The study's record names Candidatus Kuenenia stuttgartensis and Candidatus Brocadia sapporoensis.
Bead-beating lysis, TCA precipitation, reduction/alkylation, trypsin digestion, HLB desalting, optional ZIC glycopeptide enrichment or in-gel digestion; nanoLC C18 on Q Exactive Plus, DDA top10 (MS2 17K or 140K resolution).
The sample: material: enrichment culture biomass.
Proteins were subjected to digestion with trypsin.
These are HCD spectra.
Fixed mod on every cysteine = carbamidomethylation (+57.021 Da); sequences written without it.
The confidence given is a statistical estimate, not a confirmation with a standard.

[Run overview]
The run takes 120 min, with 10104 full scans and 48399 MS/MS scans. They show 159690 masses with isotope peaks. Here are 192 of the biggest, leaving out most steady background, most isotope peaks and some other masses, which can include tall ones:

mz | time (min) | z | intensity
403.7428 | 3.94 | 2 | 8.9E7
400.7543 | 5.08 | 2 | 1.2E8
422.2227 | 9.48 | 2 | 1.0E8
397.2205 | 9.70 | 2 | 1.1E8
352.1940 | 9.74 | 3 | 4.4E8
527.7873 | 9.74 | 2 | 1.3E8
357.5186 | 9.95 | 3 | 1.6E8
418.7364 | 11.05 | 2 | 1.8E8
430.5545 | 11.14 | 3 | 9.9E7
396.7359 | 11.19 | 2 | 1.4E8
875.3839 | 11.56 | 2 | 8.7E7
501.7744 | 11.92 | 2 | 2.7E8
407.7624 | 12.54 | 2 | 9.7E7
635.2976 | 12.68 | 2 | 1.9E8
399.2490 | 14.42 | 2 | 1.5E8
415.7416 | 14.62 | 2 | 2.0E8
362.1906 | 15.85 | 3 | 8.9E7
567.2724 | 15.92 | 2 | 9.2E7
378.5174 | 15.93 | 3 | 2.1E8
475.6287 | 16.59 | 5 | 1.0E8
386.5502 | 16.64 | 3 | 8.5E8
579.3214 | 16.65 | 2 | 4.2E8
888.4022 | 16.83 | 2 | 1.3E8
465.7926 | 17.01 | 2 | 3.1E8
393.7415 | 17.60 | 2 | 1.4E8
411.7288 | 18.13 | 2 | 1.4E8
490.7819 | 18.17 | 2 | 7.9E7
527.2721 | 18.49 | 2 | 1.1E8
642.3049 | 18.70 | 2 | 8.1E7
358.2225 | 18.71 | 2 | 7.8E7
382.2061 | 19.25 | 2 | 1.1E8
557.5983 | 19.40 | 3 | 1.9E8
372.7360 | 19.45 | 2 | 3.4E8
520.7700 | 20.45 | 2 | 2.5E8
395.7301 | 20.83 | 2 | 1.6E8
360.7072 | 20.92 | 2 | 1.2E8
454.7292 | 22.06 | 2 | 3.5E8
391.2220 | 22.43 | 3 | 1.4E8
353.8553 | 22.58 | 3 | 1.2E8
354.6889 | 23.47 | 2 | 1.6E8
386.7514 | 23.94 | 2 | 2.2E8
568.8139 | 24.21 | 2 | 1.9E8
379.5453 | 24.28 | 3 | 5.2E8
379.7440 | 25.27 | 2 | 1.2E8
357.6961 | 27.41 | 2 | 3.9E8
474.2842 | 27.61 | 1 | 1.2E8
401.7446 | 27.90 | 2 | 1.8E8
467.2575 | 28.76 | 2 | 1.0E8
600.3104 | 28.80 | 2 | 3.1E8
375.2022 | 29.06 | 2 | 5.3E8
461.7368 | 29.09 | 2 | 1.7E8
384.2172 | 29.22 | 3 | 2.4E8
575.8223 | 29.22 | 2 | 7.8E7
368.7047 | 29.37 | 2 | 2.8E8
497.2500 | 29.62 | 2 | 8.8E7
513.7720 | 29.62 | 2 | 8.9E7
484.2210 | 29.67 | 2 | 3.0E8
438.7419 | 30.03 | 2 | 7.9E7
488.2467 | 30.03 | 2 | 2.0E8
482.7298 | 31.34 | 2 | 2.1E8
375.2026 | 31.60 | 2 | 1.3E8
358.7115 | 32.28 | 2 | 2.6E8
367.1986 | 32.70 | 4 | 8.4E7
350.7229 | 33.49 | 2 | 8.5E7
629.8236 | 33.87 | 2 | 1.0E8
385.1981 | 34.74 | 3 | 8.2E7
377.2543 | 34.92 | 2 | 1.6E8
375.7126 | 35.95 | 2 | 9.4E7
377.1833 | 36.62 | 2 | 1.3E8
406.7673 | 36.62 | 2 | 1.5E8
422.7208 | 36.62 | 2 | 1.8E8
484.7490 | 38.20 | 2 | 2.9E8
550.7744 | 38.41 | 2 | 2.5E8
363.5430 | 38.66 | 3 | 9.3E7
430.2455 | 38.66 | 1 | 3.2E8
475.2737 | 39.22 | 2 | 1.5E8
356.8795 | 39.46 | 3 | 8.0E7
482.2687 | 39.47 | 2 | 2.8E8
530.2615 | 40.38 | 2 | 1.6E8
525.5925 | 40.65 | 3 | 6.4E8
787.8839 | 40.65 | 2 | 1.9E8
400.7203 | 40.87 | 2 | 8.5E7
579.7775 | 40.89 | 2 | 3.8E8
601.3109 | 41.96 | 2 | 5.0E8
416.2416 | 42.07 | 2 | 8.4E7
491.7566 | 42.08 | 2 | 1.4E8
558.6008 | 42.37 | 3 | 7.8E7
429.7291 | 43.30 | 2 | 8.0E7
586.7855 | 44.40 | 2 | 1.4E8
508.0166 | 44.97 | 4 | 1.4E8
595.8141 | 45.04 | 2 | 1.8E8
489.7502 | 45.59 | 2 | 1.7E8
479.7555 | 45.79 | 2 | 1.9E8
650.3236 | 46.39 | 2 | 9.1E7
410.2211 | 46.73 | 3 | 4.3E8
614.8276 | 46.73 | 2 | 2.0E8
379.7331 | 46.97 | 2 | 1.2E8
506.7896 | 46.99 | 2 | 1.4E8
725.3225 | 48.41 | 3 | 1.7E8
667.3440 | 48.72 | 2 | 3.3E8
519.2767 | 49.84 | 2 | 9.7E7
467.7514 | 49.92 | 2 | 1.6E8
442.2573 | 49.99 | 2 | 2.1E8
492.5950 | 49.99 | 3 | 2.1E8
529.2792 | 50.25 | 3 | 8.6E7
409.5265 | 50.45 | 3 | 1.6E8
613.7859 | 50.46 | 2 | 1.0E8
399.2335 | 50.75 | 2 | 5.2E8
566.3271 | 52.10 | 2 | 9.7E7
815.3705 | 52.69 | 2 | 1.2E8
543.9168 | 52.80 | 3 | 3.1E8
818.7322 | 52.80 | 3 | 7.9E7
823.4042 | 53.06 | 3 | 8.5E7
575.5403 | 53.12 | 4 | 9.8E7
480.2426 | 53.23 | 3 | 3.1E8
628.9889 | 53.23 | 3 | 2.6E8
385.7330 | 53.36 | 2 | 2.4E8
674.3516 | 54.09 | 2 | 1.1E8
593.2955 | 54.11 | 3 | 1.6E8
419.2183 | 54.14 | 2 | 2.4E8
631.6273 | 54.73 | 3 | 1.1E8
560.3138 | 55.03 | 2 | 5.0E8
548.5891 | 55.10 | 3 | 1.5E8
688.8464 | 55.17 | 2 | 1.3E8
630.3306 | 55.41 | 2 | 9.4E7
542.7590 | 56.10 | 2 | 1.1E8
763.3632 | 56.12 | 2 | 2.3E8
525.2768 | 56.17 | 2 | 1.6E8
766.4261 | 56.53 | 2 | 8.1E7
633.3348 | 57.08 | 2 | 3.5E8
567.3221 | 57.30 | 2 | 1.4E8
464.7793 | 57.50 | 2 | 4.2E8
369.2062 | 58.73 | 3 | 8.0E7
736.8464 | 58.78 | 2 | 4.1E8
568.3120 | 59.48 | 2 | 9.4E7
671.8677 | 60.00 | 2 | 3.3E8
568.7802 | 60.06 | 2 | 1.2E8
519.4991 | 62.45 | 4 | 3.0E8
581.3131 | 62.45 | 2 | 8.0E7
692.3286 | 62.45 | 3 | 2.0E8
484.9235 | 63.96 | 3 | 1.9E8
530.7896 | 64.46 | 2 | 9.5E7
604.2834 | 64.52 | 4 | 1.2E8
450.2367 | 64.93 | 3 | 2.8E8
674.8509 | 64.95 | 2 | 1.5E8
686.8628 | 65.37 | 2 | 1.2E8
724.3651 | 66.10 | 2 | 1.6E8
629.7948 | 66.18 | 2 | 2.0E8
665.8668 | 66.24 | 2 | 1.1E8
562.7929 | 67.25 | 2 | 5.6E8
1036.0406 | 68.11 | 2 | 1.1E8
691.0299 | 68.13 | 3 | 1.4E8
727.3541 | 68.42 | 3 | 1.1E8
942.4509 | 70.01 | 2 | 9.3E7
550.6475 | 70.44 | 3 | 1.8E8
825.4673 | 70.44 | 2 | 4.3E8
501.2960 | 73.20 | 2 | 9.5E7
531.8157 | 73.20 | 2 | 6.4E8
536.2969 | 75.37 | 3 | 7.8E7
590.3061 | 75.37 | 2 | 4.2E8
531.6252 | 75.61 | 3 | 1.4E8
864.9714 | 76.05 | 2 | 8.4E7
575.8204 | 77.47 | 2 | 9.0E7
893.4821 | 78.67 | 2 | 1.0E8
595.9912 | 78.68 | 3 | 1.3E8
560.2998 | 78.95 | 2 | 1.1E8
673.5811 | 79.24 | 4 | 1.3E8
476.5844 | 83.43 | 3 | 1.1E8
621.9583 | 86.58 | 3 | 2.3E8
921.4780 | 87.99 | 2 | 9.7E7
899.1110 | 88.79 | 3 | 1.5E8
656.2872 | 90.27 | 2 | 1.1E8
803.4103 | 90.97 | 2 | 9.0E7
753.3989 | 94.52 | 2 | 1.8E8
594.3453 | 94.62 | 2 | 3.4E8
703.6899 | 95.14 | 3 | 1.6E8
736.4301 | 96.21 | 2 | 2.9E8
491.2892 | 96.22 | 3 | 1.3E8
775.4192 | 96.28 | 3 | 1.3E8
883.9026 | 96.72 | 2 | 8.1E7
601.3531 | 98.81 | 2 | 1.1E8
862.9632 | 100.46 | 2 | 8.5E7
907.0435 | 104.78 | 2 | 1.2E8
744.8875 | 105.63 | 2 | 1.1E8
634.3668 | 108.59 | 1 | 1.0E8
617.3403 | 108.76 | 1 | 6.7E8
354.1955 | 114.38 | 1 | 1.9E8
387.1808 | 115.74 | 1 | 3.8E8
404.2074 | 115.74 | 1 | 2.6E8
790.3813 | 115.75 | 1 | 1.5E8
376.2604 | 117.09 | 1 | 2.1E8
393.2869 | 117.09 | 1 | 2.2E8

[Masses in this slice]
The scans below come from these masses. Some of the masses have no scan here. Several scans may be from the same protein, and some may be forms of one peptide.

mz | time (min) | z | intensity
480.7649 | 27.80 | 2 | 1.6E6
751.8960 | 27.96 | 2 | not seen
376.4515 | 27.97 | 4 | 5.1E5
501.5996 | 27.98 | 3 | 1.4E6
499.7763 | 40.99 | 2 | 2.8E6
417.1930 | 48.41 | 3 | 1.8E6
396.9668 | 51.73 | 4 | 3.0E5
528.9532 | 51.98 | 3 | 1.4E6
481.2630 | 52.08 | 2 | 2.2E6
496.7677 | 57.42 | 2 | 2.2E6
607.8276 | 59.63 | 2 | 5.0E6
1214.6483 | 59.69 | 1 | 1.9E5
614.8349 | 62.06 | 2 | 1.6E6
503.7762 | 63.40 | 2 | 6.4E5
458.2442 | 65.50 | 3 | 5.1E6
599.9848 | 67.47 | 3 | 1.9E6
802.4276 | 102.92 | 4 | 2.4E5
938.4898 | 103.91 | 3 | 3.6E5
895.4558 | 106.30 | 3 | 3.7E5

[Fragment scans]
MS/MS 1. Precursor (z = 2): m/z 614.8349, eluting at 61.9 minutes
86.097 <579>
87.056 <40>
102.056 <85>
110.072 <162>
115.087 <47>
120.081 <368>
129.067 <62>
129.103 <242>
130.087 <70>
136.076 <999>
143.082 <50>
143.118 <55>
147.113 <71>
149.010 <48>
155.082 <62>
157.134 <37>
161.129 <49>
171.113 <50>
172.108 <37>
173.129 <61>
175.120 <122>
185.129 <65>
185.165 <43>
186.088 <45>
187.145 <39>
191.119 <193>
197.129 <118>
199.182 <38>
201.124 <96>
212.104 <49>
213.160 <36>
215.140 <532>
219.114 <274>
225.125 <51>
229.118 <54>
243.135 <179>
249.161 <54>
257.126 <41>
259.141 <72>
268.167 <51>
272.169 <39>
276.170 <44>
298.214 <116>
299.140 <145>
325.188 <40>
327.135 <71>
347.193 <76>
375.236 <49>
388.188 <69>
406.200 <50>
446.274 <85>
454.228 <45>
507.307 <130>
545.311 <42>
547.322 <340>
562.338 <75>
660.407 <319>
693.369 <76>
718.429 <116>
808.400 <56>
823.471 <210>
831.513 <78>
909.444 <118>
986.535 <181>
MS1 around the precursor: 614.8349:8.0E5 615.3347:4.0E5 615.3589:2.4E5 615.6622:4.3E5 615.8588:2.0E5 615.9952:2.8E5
Peaks accounted for: {"y2 +SR[+14.0157]": 276.170, "y3 +V": 375.236, "y4 +A": 446.274, "y5 +T": 547.322, "y6 +I": 660.407, "y7 +Y": 823.471, "y8 +Y": 986.535, "b2 +EI": 243.135, "b3 +Y": 406.200, "y1-NH3": 172.108, "y2-NH3": 259.141, "b2-H2O": 225.125, "b3-H2O": 388.188, "a1": 102.056, "a2": 215.140, "int. AV-CO": 143.118, "int. AV": 171.113, "int. YY-CO": 299.140, "int. YY": 327.135, "imm(L/I)": 86.097, "imm(Y)": 136.076}
Top candidate: EIYYITAVSR[+14.0157]
Reliability: 70%
Lower-ranked matches: none close
Protein: Chaperone protein HtpG (HtpG, Q1PZN3, Kuenenia stuttgartiensis), if the peptide is right

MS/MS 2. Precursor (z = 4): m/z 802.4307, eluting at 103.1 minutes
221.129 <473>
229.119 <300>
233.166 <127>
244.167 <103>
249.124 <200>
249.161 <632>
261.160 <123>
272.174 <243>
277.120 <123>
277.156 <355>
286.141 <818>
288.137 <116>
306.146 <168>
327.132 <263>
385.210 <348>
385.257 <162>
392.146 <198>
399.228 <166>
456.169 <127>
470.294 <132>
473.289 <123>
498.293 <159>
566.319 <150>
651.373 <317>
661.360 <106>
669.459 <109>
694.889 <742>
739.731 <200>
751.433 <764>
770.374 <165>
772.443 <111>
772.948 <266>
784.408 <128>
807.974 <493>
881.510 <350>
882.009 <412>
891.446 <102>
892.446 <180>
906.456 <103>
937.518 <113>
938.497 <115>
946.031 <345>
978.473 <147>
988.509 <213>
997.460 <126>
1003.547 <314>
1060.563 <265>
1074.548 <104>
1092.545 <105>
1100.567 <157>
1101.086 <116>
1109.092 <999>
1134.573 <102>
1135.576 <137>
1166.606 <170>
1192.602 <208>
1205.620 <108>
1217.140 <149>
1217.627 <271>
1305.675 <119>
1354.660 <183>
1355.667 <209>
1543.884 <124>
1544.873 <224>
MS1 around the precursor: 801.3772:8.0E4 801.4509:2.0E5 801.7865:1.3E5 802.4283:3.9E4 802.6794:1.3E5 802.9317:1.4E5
Peaks accounted for: {"y3 +PIR": 385.257, "y5 +KR": 669.459, "y7^2 +FE": 473.289, "y9^2 +GE": 566.319, "y11^2 +GL": 651.373, "y12^2 +S": 694.889, "y13^2 +L": 751.433, "y14^2 +L": 807.974, "y15^2 +F": 881.510, "y16^2 +E": 946.031, "y17^2 +D": 1003.547, "y18^2 +N": 1060.563, "y19^2 +P": 1109.092, "y19^3": 739.731, "y20^2 +D": 1166.606, "y21^2 +T": 1217.140, "b3 +GVE": 286.141, "b4 +V": 385.210, "b5 +L": 498.293, "b6 +Y": 661.360, "y16-NH3^2": 937.518, "int. VE": 229.119, "int. FL-CO": 233.166, "int. EF-CO": 249.124, "int. LY-CO": 249.161, "int. FL": 261.160, "int. EF": 277.120, "int. LY": 277.156, "int. DPN": 327.132, "int. DEF": 392.146, "y15^2 13C": 882.009}
Top candidate: GVEVLYLTDPNDEFLLSGLGEFEKRPIR
Reliability: 99%
Lower-ranked matches: none close
Protein: Chaperone protein HtpG (HtpG, Q1PZN3, Kuenenia stuttgartiensis)

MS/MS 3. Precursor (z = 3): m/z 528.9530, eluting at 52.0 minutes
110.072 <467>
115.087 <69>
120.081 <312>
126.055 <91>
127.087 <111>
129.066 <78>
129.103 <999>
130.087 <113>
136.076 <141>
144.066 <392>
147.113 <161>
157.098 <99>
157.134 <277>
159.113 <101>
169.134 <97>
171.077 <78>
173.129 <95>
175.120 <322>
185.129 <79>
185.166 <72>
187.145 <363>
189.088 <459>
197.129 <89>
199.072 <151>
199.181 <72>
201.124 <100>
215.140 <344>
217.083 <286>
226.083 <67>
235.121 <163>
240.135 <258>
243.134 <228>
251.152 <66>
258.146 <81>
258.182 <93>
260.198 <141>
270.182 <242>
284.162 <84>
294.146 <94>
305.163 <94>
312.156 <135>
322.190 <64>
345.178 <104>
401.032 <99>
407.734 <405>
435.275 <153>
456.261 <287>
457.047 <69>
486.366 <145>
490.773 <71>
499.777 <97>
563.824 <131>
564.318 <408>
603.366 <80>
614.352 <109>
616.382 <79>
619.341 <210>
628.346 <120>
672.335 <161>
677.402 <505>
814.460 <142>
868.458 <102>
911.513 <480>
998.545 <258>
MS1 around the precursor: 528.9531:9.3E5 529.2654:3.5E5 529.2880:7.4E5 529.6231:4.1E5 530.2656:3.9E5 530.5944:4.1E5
Peaks accounted for: {"y1 +R": 175.120, "y2 +F": 322.190, "y3 +I": 435.275, "y4 +E": 564.318, "y5 +L": 677.402, "y6 +H": 814.460, "y6^2": 407.734, "y7 +P": 911.513, "y7^2": 456.261, "y8 +S": 998.545, "y8^2": 499.777, "y9^2 +K": 563.824, "y10^2 +E": 628.346, "b2 +DT": 217.083, "y2-NH3": 305.163, "y8-H2O^2": 490.773, "y10-H2O^2": 619.341, "b2-H2O": 199.072, "b3-H2O": 312.156, "a2": 189.088, "int. TI-CO": 187.145, "int. TI-H2O": 197.129, "int. TI": 215.140, "int. PH": 235.121, "int. EK-H2O": 240.135, "int. IE": 243.134, "int. HL": 251.152, "int. EK": 258.146, "int. EKS": 345.178, "imm(H)": 110.072, "imm(F)": 120.081}
Top candidate: DTIEKSPHLEIFR
Reliability: 99%
Lower-ranked matches: none close
Protein: Chaperone protein HtpG (HtpG, Q1PZN3, Kuenenia stuttgartiensis)

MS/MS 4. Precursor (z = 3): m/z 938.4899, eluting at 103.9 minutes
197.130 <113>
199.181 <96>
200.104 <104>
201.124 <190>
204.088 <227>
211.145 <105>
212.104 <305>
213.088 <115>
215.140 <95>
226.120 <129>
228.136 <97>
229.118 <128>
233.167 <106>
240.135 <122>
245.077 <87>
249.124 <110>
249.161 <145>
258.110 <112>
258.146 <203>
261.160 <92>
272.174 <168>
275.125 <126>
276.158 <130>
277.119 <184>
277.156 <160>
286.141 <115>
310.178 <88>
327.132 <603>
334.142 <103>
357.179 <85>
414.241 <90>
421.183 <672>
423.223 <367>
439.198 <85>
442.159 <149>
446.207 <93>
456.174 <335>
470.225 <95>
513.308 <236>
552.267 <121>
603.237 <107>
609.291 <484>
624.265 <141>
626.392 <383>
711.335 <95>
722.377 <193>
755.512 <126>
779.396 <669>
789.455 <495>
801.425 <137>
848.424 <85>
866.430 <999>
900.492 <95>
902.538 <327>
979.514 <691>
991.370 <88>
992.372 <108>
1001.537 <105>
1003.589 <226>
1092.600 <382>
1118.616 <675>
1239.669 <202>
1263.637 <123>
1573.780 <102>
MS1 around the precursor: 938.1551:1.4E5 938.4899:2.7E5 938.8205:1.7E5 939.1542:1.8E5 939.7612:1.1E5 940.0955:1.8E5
Peaks accounted for: {"y2 +EK": 276.158, "y3 +F": 423.223, "y4 +E": 552.267, "y5 +G": 609.291, "y6 +L": 722.377, "y7 +G": 779.396, "y8 +S": 866.430, "y9 +L": 979.514, "y10 +L": 1092.600, "y11 +F": 1239.669, "b4": 414.241, "b5 +V": 513.308, "b6 +L": 626.392, "b7 +Y": 789.455, "b8 +L": 902.538, "b9 +T": 1003.589, "b10 +D": 1118.616, "b14": 1573.780, "y2-H2O": 258.146, "y8-H2O": 848.424, "int. LT-H2O": 197.130, "int. LS": 201.124, "int. PN": 212.104, "int. DP": 213.088, "int. LT": 215.140, "int. GLG": 228.136, "int. VE": 229.118, "int. FL-CO": 233.167, "int. DE": 245.077, "int. EF-CO": 249.124, "int. LY-CO": 249.161, "int. FL": 261.160, "int. EF": 277.119, "int. LY": 277.156, "int. GVE": 286.141, "int. DPN": 327.132, "int. GEF": 334.142, "int. GLGE": 357.179, "int. DPND": 442.159, "int. PNDE": 456.174}
Top candidate: KGVEVLYLTDPNDEFLLSGLGEFEK isolated at M+1
Reliability: 99%
Lower-ranked matches: none close
Protein: Chaperone protein HtpG (HtpG, Q1PZN3, Kuenenia stuttgartiensis)

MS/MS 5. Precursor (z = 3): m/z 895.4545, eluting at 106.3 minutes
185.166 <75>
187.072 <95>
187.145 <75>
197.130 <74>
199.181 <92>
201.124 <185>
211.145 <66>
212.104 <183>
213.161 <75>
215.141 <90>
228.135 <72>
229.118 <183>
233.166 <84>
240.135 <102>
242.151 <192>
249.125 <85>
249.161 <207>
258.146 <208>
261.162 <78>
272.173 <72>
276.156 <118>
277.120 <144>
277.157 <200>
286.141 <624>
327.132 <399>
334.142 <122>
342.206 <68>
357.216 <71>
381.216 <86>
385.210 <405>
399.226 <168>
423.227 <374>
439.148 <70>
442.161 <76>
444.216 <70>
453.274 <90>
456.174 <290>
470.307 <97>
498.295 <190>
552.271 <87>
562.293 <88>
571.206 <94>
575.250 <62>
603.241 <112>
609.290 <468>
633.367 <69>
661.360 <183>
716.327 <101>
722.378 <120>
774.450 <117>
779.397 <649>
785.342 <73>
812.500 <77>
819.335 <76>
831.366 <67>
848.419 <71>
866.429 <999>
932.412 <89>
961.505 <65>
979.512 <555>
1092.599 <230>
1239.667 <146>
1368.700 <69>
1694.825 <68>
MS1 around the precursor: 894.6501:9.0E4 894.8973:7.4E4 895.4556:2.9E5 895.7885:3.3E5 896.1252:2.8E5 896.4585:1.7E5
Relative to scan 2, this peptide measures about 522.35 Da lighter. Shared peaks include that scan's b3, b4, b5 and b6.
Peaks accounted for: {"y2 +EK": 276.156, "y3 +F": 423.227, "y4 +E": 552.271, "y5 +G": 609.290, "y6 +L": 722.378, "y7 +G": 779.397, "y8 +S": 866.429, "y9 +L": 979.512, "y10 +L": 1092.599, "y11 +F": 1239.667, "y12 +E": 1368.700, "y15 +PND": 1694.825, "b3 +GVE": 286.141, "b4 +V": 385.210, "b5 +L": 498.295, "b6 +Y": 661.360, "b7 +L": 774.450, "y8-H2O": 848.419, "y9-H2O": 961.505, "a3": 258.146, "a4": 357.216, "a6": 633.367, "int. VL-CO": 185.166, "int. GE": 187.072, "int. LT-CO": 187.145, "int. LT-H2O": 197.130, "int. LS": 201.124, "int. PN": 212.104, "int. VL": 213.161, "int. LT": 215.141, "int. GLG": 228.135, "int. VE": 229.118, "int. FL-CO": 233.166, "int. EF-CO": 249.125, "int. LY-CO": 249.161, "int. FL": 261.162, "int. EF": 277.120, "int. LY": 277.157, "int. DPN": 327.132, "int. GEF": 334.142, "int. EVL": 342.206, "int. DPND": 442.161, "int. PNDE": 456.174, "int. PNDEF": 603.241, "int. PNDEFL": 716.327}
Top candidate: GVEVLYLTDPNDEFLLSGLGEFEK
Reliability: 99%
Lower-ranked matches: none close
Protein: Chaperone protein HtpG (HtpG, Q1PZN3, Kuenenia stuttgartiensis)

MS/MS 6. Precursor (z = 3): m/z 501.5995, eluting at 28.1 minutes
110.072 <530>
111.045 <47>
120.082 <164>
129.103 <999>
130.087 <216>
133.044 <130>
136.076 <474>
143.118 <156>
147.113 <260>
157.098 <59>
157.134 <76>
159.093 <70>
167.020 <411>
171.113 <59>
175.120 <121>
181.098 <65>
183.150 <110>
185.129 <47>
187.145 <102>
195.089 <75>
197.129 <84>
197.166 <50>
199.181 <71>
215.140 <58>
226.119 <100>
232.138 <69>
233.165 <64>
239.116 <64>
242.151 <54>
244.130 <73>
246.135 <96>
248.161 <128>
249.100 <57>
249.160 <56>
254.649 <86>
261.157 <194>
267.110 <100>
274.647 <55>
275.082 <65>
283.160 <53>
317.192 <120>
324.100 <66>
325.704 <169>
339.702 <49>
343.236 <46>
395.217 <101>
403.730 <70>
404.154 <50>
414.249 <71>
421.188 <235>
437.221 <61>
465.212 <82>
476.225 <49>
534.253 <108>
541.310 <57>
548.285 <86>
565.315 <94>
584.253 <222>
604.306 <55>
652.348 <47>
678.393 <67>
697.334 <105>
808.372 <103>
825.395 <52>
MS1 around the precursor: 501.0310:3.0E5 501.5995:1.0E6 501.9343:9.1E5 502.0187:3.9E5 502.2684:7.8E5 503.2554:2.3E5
Peaks accounted for: {"y1 +K": 147.113, "y2 +N": 261.157, "y3 +C": 421.188, "y4 +Y": 584.253, "y5 +L": 697.334, "y6 +Q": 825.395, "b4^2": 254.649, "b5 +G": 565.315, "b5^2": 283.160, "b6 +I": 678.393, "b6^2": 339.702, "b7^2 +Q": 403.730, "y1-H2O": 129.103, "y1-NH3": 130.087, "y2-NH3": 244.130, "y6-NH3": 808.372, "b4-NH3^2": 246.135, "b5-NH3": 548.285, "b5-NH3^2": 274.647, "b7-NH3^2": 395.217, "a3": 343.236, "int. GI-CO": 143.118, "int. GI": 171.113, "int. HG": 195.089, "int. EH-CO": 239.116, "int. IQ": 242.151, "int. EH-H2O": 249.100, "int. EH": 267.110, "int. CN": 275.082, "int. YC": 324.100, "imm(H)": 110.072, "imm(C(cam))": 133.044, "imm(Y)": 136.076}
Top candidate: KLEHGIQLYCNK
Reliability: 99%
Lower-ranked matches: none close
Protein: Chaperone protein HtpG (HtpG, Q1PZN3, Kuenenia stuttgartiensis)

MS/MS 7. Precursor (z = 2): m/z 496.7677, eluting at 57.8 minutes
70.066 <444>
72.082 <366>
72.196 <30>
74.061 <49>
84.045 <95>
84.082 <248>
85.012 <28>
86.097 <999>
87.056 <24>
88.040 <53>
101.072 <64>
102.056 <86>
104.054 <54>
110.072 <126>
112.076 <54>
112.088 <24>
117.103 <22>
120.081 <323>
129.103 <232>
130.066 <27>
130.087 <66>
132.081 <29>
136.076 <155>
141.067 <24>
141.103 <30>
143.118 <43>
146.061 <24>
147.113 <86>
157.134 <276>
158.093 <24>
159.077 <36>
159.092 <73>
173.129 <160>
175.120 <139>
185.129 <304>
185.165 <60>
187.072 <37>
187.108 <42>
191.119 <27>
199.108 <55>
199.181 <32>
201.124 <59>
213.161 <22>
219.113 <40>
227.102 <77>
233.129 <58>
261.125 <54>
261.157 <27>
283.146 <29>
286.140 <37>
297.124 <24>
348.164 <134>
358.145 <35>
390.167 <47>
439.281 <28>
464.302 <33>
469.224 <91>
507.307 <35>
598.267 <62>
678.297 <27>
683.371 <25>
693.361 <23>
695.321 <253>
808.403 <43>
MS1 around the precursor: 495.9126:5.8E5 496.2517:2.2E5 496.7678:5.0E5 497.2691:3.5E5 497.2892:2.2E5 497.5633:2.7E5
Peaks accounted for: {"y1 +R": 175.120, "y3 +YM": 469.224, "y4 +E": 598.267, "y5 +P": 695.321, "y5^2": 348.164, "y6 +L": 808.403, "b2 +AL": 185.129, "y1-NH3": 158.093, "y5-NH3": 678.297, "a2": 157.134, "int. PE-CO": 199.108, "int. PE": 227.102, "int. PEY": 390.167, "imm(P)": 70.066, "imm(E-H2O)": 84.045, "imm(L/I)": 86.097, "imm(E)": 102.056, "imm(M)": 104.054, "imm(R-NH3)": 112.088, "imm(Y)": 136.076}
Top candidate: ALLPEYMR
Reliability: 98%
Lower-ranked matches: none close
Protein: Chaperone protein HtpG (HtpG, Q1PZN3, Kuenenia stuttgartiensis)

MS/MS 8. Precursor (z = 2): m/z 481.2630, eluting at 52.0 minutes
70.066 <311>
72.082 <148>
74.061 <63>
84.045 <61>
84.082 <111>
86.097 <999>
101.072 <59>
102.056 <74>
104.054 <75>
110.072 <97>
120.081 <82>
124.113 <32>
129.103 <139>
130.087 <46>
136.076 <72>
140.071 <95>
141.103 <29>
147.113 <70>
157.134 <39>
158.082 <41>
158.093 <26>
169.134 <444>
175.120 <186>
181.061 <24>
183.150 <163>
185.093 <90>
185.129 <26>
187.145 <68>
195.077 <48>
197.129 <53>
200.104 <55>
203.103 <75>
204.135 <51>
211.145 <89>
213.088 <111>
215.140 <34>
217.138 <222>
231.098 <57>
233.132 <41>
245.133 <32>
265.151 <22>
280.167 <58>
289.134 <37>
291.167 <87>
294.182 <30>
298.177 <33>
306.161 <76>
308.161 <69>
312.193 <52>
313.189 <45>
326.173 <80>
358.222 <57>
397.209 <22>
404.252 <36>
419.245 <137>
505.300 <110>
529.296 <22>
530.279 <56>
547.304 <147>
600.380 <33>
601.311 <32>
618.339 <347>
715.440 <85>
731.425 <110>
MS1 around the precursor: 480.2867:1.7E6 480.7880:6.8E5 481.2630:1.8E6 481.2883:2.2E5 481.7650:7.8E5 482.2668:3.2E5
Peaks accounted for: {"y1 +R": 175.120, "y2 +M": 306.161, "y3 +L": 419.245, "y4 +Q": 547.304, "y5 +A": 618.339, "y6 +I": 731.425, "b2 +ET": 231.098, "y1-NH3": 158.093, "y2-NH3": 289.134, "y4-H2O": 529.296, "y4-NH3": 530.279, "y5-NH3": 601.311, "b2-H2O": 213.088, "b3-H2O": 326.173, "b4-H2O": 397.209, "a1": 102.056, "a2": 203.103, "int. IA-CO": 157.134, "int. IA": 185.129, "int. TI-CO": 187.145, "int. TI-H2O": 197.129, "int. AQ": 200.104, "int. TI": 215.140, "int. IAQ": 313.189, "imm(T)": 74.061, "imm(E-H2O)": 84.045, "imm(L/I)": 86.097, "imm(Q)": 101.072, "imm(M)": 104.054}
Top candidate: ETIAQLMR
Reliability: 99%
Lower-ranked matches: none close
Protein: Chaperone protein HtpG (HtpG, Q1PZN3, Kuenenia stuttgartiensis)
Apparently also in the isolation window: LMPLTLSGK (2+), giving y1 147.113, y2 204.135, b2 245.133, y3 291.167, y4 404.252, y5 505.300, y7 715.440

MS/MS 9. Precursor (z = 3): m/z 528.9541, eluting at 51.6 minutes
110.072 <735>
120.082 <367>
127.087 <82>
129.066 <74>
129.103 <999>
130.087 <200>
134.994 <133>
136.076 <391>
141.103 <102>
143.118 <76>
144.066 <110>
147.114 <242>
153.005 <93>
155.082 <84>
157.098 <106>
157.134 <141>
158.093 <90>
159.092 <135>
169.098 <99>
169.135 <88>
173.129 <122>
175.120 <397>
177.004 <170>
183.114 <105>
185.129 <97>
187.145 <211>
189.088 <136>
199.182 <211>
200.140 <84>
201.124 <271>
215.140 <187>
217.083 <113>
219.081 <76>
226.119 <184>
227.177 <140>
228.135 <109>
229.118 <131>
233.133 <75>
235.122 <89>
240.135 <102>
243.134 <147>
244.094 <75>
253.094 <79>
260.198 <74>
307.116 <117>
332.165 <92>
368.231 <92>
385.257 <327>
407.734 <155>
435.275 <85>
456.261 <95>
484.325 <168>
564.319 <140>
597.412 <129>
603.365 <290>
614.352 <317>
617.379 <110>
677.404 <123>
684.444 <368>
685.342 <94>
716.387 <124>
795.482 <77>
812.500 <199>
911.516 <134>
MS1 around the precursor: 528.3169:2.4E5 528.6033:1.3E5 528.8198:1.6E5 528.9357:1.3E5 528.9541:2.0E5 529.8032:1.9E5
The same precursor as scan 3 and at about the same time. Shared peaks include that scan's b2, y1, y3, y4, y5, y6^2, y7 and y7^2.
Peaks accounted for: {"y1 +R": 175.120, "y3 +IF": 435.275, "y4 +E": 564.319, "y5 +L": 677.404, "y6^2 +H": 407.734, "y7 +P": 911.516, "y7^2": 456.261, "b2 +DT": 217.083, "y1-NH3": 158.093, "a2": 189.088, "imm(H)": 110.072, "imm(F)": 120.082}
Top candidate: DTIEKSPHLEIFR
Reliability: 99%
Lower-ranked matches: none close
Protein: Chaperone protein HtpG (HtpG, Q1PZN3, Kuenenia stuttgartiensis)

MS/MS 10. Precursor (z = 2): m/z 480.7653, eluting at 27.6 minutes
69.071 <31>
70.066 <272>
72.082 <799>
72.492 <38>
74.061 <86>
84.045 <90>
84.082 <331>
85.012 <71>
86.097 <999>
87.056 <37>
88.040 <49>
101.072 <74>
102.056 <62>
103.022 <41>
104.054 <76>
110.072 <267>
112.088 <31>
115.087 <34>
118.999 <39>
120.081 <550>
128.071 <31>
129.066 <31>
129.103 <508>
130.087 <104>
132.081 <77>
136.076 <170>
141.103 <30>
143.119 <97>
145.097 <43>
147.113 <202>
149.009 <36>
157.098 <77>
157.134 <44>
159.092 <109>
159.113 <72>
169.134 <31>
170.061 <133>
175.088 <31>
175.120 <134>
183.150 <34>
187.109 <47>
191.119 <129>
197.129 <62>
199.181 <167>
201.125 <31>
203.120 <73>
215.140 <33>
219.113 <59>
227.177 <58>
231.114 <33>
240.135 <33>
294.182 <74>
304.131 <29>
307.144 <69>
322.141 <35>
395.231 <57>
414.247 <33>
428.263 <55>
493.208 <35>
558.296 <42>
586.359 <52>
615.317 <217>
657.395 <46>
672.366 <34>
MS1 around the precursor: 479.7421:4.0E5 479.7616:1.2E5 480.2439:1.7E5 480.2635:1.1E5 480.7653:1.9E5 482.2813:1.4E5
Peaks accounted for: {"y1 +K": 147.113, "y2 +C": 307.144, "y4 +AD": 493.208, "b2 +IL": 227.177, "y1-H2O": 129.103, "y1-NH3": 130.087, "a2": 199.181, "imm(Q-NH3)": 84.045, "imm(K-NH3)": 84.082, "imm(L/I)": 86.097, "imm(D)": 88.040, "imm(Q)": 101.072}
Top candidate: ILIQADCK
Reliability: 95%
Lower-ranked matches: none close
Protein: Chaperone protein HtpG (HtpG, Q1PZN3, Kuenenia stuttgartiensis)

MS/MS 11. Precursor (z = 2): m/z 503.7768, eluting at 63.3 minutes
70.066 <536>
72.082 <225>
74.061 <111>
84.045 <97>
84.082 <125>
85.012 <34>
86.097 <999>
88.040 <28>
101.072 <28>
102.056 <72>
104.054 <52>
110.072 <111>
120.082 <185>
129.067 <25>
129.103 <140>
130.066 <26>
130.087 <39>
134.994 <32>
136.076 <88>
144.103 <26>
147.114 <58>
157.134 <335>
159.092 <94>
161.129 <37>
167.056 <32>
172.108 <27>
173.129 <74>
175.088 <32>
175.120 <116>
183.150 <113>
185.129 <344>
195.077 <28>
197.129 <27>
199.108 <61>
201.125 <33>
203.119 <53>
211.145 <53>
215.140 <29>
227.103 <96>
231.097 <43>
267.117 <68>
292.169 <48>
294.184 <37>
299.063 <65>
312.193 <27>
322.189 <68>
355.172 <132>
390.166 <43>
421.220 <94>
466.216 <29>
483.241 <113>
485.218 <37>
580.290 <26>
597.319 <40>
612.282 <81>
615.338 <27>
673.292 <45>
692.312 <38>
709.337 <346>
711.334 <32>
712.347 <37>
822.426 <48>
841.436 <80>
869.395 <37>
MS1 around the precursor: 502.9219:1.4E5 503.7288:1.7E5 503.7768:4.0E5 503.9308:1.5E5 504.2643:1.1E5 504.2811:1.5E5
Compared with scan 7, the neutral mass is about 14.02 Da heavier. Recurring here: scan 7's b2. Moved by the same mass, divided by the ion's charge: scan 7's y3 to 483.241, y4 to 612.282, y5 to 709.337, y5^2 to 355.172, y6 to 822.426.
Peaks accounted for: {"y3 +YMR[+14.0157]": 483.241, "y4 +E": 612.282, "y5 +P": 709.337, "y5^2": 355.172, "y6 +L": 822.426, "b2 +AL": 185.129, "y1-NH3": 172.108, "y3-NH3": 466.216, "y5-NH3": 692.312, "a2": 157.134, "int. LP-CO": 183.150, "int. PE-CO": 199.108, "int. LP": 211.145, "int. PE": 227.103, "int. PEY": 390.166, "imm(P)": 70.066, "imm(E-H2O)": 84.045, "imm(L/I)": 86.097, "imm(E)": 102.056, "imm(M)": 104.054, "imm(Y)": 136.076}
Top candidate: ALLPEYMR[+14.0157]
Reliability: 65%
Lower-ranked matches: ALLPE[+14.0157]YMR, probability 5%
Positional isomers that this scan does not fully resolve.
Protein: Chaperone protein HtpG (HtpG, Q1PZN3, Kuenenia stuttgartiensis), if the peptide is right

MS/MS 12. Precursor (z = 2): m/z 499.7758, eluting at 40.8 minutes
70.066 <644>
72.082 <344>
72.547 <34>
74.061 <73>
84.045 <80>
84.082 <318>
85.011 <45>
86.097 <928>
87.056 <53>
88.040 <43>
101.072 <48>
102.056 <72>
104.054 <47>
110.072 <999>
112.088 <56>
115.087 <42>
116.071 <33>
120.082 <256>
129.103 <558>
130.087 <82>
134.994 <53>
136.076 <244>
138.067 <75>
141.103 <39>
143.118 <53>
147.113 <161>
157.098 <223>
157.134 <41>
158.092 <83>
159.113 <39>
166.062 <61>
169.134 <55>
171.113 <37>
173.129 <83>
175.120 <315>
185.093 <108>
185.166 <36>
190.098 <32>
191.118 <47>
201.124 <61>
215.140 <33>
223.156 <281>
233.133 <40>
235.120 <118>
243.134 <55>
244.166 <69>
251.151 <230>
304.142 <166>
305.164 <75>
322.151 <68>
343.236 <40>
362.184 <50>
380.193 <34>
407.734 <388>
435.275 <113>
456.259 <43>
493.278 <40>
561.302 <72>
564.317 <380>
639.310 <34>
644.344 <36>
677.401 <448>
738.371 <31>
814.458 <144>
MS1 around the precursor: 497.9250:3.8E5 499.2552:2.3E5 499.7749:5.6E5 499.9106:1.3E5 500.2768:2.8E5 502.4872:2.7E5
Relative to scan 3, the neutral mass is about 586.30 Da lighter. The peaks in common include that scan's y1, y3, y4, y5, y6, y6^2 and y7^2.
Peaks accounted for: {"y1 +R": 175.120, "y3 +IF": 435.275, "y4 +E": 564.317, "y5 +L": 677.401, "y6 +H": 814.458, "y6^2": 407.734, "y7^2 +P": 456.259, "b2 +SP": 185.093, "b3 +H": 322.151, "y1-NH3": 158.092, "y2-NH3": 305.164, "b3-H2O": 304.142, "a2": 157.098, "int. LE-CO": 215.140, "int. HL-CO": 223.156, "int. PH": 235.120, "int. LE": 243.134, "int. HL": 251.151, "int. HLE-H2O": 362.184, "int. HLE": 380.193, "int. HLEI": 493.278, "imm(P)": 70.066, "imm(E-H2O)": 84.045, "imm(L/I)": 86.097, "imm(E)": 102.056, "imm(H)": 110.072, "imm(R-NH3)": 112.088, "imm(F)": 120.082}
Top candidate: SPHLEIFR
Reliability: 99%
Lower-ranked matches: none close
Protein: Chaperone protein HtpG (HtpG, Q1PZN3, Kuenenia stuttgartiensis)

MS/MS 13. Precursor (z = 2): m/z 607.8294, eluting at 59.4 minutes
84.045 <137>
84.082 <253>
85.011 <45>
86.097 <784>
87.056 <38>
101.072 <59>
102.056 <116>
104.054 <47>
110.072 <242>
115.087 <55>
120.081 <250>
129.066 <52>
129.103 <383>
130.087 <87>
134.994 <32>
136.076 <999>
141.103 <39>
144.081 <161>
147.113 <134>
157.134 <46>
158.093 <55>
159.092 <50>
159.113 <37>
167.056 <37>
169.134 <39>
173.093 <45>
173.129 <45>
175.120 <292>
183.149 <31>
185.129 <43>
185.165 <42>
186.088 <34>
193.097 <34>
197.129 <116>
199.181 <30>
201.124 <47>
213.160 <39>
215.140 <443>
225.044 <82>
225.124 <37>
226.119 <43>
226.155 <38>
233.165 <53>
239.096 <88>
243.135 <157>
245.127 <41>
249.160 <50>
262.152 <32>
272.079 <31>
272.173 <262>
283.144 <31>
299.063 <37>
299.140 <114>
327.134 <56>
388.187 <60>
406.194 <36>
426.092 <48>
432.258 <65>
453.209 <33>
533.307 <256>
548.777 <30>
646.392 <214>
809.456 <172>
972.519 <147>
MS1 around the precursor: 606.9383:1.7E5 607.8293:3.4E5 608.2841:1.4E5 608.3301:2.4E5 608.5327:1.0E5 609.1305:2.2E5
Peaks accounted for: {"y1 +R": 175.120, "y2 +S": 262.152, "y4 +AV": 432.258, "y5 +T": 533.307, "y6 +I": 646.392, "y7 +Y": 809.456, "y8 +Y": 972.519, "b2 +EI": 243.135, "b3 +Y": 406.194, "y1-NH3": 158.093, "y2-NH3": 245.127, "b2-H2O": 225.124, "b3-H2O": 388.187, "a1": 102.056, "a2": 215.140, "int. TA": 173.093, "int. YY-CO": 299.140, "int. YY": 327.134, "imm(E-H2O)": 84.045, "imm(L/I)": 86.097, "imm(Y)": 136.076}
Top candidate: EIYYITAVSR
Reliability: 99%
Lower-ranked matches: none close
Protein: Chaperone protein HtpG (HtpG, Q1PZN3, Kuenenia stuttgartiensis)

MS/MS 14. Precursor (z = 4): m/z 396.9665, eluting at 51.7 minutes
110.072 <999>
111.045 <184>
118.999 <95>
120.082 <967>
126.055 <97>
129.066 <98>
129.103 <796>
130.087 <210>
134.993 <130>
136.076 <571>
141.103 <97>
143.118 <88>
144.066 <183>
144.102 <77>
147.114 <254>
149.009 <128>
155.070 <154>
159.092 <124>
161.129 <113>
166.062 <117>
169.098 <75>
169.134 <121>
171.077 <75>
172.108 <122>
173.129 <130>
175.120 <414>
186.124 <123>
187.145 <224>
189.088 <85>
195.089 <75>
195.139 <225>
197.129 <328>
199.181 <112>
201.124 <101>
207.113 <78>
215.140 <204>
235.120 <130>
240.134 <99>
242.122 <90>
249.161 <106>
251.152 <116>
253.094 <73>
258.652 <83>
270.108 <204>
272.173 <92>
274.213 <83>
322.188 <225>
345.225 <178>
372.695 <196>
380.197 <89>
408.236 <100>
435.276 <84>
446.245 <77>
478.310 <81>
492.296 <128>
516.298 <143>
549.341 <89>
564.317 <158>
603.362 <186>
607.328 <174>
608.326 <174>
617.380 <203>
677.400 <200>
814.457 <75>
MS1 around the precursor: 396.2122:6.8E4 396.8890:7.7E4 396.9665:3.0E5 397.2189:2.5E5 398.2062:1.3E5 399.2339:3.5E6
The same neutral mass as scan 3, at another charge and at about the same time. The peaks in common include that scan's y1, y2, y3, y4, y5 and y6.
Peaks accounted for: {"y1 +R": 175.120, "y2 +F": 322.188, "y3 +I": 435.276, "y4 +E": 564.317, "y5 +L": 677.400, "y6 +H": 814.457, "a2": 189.088, "int. HLE": 380.197, "imm(H)": 110.072, "imm(F)": 120.082}
Top candidate: DTIEKSPHLEIFR
Reliability: 99%
Lower-ranked matches: none close
Protein: Chaperone protein HtpG (HtpG, Q1PZN3, Kuenenia stuttgartiensis)

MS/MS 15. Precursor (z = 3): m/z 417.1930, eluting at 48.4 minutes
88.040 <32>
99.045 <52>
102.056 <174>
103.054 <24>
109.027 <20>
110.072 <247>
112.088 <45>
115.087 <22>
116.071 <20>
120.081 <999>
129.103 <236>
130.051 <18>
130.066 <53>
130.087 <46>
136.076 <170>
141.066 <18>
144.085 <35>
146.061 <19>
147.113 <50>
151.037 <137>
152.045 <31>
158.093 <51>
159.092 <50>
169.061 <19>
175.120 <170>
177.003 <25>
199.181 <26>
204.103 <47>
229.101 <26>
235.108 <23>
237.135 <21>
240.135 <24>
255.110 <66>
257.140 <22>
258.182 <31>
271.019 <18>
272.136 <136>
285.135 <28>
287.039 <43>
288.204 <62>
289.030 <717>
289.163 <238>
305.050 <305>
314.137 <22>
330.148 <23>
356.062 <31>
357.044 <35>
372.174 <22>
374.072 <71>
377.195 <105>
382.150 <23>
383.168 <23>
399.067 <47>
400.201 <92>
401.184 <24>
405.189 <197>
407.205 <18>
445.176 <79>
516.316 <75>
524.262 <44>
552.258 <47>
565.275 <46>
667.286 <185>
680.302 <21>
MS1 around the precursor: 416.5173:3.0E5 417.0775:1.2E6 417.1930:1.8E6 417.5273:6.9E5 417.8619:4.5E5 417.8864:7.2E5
Peaks accounted for: {"y1 +R": 175.120, "y2 +N": 289.163, "y4 +FE": 565.275, "y5 +D": 680.302, "y1-NH3": 158.093, "y2-NH3": 272.136, "y3-H2O": 400.201, "y3-NH3": 401.184, "b2-H2O": 169.061, "b4-H2O": 405.189, "b5-H2O": 552.258, "b6-H2O": 667.286, "a1": 102.056, "int. VH": 237.135, "int. HF-CO": 257.140, "int. HF": 285.135, "imm(D)": 88.040, "imm(H)": 110.072, "imm(R-NH3)": 112.088, "imm(F)": 120.081}
Top candidate: EGVHFDFENR
Reliability: 90%
Lower-ranked matches: none close
Protein: Chaperone protein HtpG (HtpG, Q1PZN3, Kuenenia stuttgartiensis)

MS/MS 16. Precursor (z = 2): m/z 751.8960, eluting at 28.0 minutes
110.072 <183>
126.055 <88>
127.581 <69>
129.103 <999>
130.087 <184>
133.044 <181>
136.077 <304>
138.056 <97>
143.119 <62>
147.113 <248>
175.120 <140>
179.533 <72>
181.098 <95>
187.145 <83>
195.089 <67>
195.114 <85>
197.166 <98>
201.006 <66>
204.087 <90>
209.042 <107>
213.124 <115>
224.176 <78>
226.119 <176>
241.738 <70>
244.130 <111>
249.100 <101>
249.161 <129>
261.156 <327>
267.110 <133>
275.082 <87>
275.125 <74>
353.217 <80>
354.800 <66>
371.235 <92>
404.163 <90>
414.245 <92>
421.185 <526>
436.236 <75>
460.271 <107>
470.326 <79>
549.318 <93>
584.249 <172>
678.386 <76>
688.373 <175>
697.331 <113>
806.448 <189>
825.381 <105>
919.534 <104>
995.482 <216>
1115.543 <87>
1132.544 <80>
Same neutral mass as scan 6, in a different charge state and at about the same time. The peaks in common include scan 6's b6, y1, y2, y3, y4, y5 and y6.
Peaks accounted for: {"y1 +K": 147.113, "y2 +N": 261.156, "y3 +C": 421.185, "y4 +Y": 584.249, "y5 +L": 697.331, "y6 +Q": 825.381, "y8 +GI": 995.482, "y9 +H": 1132.544, "b3 +KLE": 371.235, "b6 +HGI": 678.386, "b7 +Q": 806.448, "b8 +L": 919.534, "b8^2": 460.271, "y1-H2O": 129.103, "y1-NH3": 130.087, "y2-NH3": 244.130, "y3-NH3": 404.163, "y9-NH3": 1115.543, "b2-H2O": 224.176, "b3-H2O": 353.217, "int. HG": 195.089, "int. EH-H2O": 249.100, "int. EH": 267.110, "int. CN": 275.082, "imm(H)": 110.072, "imm(C(cam))": 133.044, "imm(Y)": 136.077}
Top candidate: KLEHGIQLYCNK
Reliability: 99%
Lower-ranked matches: none close
Protein: Chaperone protein HtpG (HtpG, Q1PZN3, Kuenenia stuttgartiensis)

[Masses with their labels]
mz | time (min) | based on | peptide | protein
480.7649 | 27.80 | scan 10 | ILIQADCK | HtpG
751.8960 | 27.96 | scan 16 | KLEHGIQLYCNK | HtpG
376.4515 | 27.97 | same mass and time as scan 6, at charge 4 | KLEHGIQLYCNK | HtpG
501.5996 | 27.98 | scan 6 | KLEHGIQLYCNK | HtpG
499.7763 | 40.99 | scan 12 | SPHLEIFR | HtpG
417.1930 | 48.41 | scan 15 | EGVHFDFENR | HtpG
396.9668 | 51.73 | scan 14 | DTIEKSPHLEIFR | HtpG
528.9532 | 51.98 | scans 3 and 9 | DTIEKSPHLEIFR | HtpG
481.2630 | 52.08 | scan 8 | ETIAQLMR | HtpG
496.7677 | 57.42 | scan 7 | ALLPEYMR | HtpG
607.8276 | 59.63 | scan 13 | EIYYITAVSR | HtpG
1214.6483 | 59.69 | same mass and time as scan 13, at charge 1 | EIYYITAVSR | HtpG
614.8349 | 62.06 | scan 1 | EIYYITAVSR[+14.0157] (uncertain) | HtpG, if the peptide is right
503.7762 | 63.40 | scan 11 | ALLPEYMR[+14.0157] (uncertain) | HtpG, if the peptide is right
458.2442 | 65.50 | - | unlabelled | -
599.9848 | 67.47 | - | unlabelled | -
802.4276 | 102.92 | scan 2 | GVEVLYLTDPNDEFLLSGLGEFEKRPIR | HtpG
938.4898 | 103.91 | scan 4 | KGVEVLYLTDPNDEFLLSGLGEFEK isolated at M+1 | HtpG
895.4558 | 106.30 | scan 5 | GVEVLYLTDPNDEFLLSGLGEFEK | HtpG

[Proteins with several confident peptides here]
- Scans 2, 3, 4, 5, 6, 7, 8, 9, 10, 12, 13, 14, 15 and 16: 11 peptides of Chaperone protein HtpG (HtpG, Q1PZN3, Kuenenia stuttgartiensis). These scans cover residues 283-310, 375-392, 420-442 and 444-472 of its 636 residues. Scans 1 and 11 may belong here too.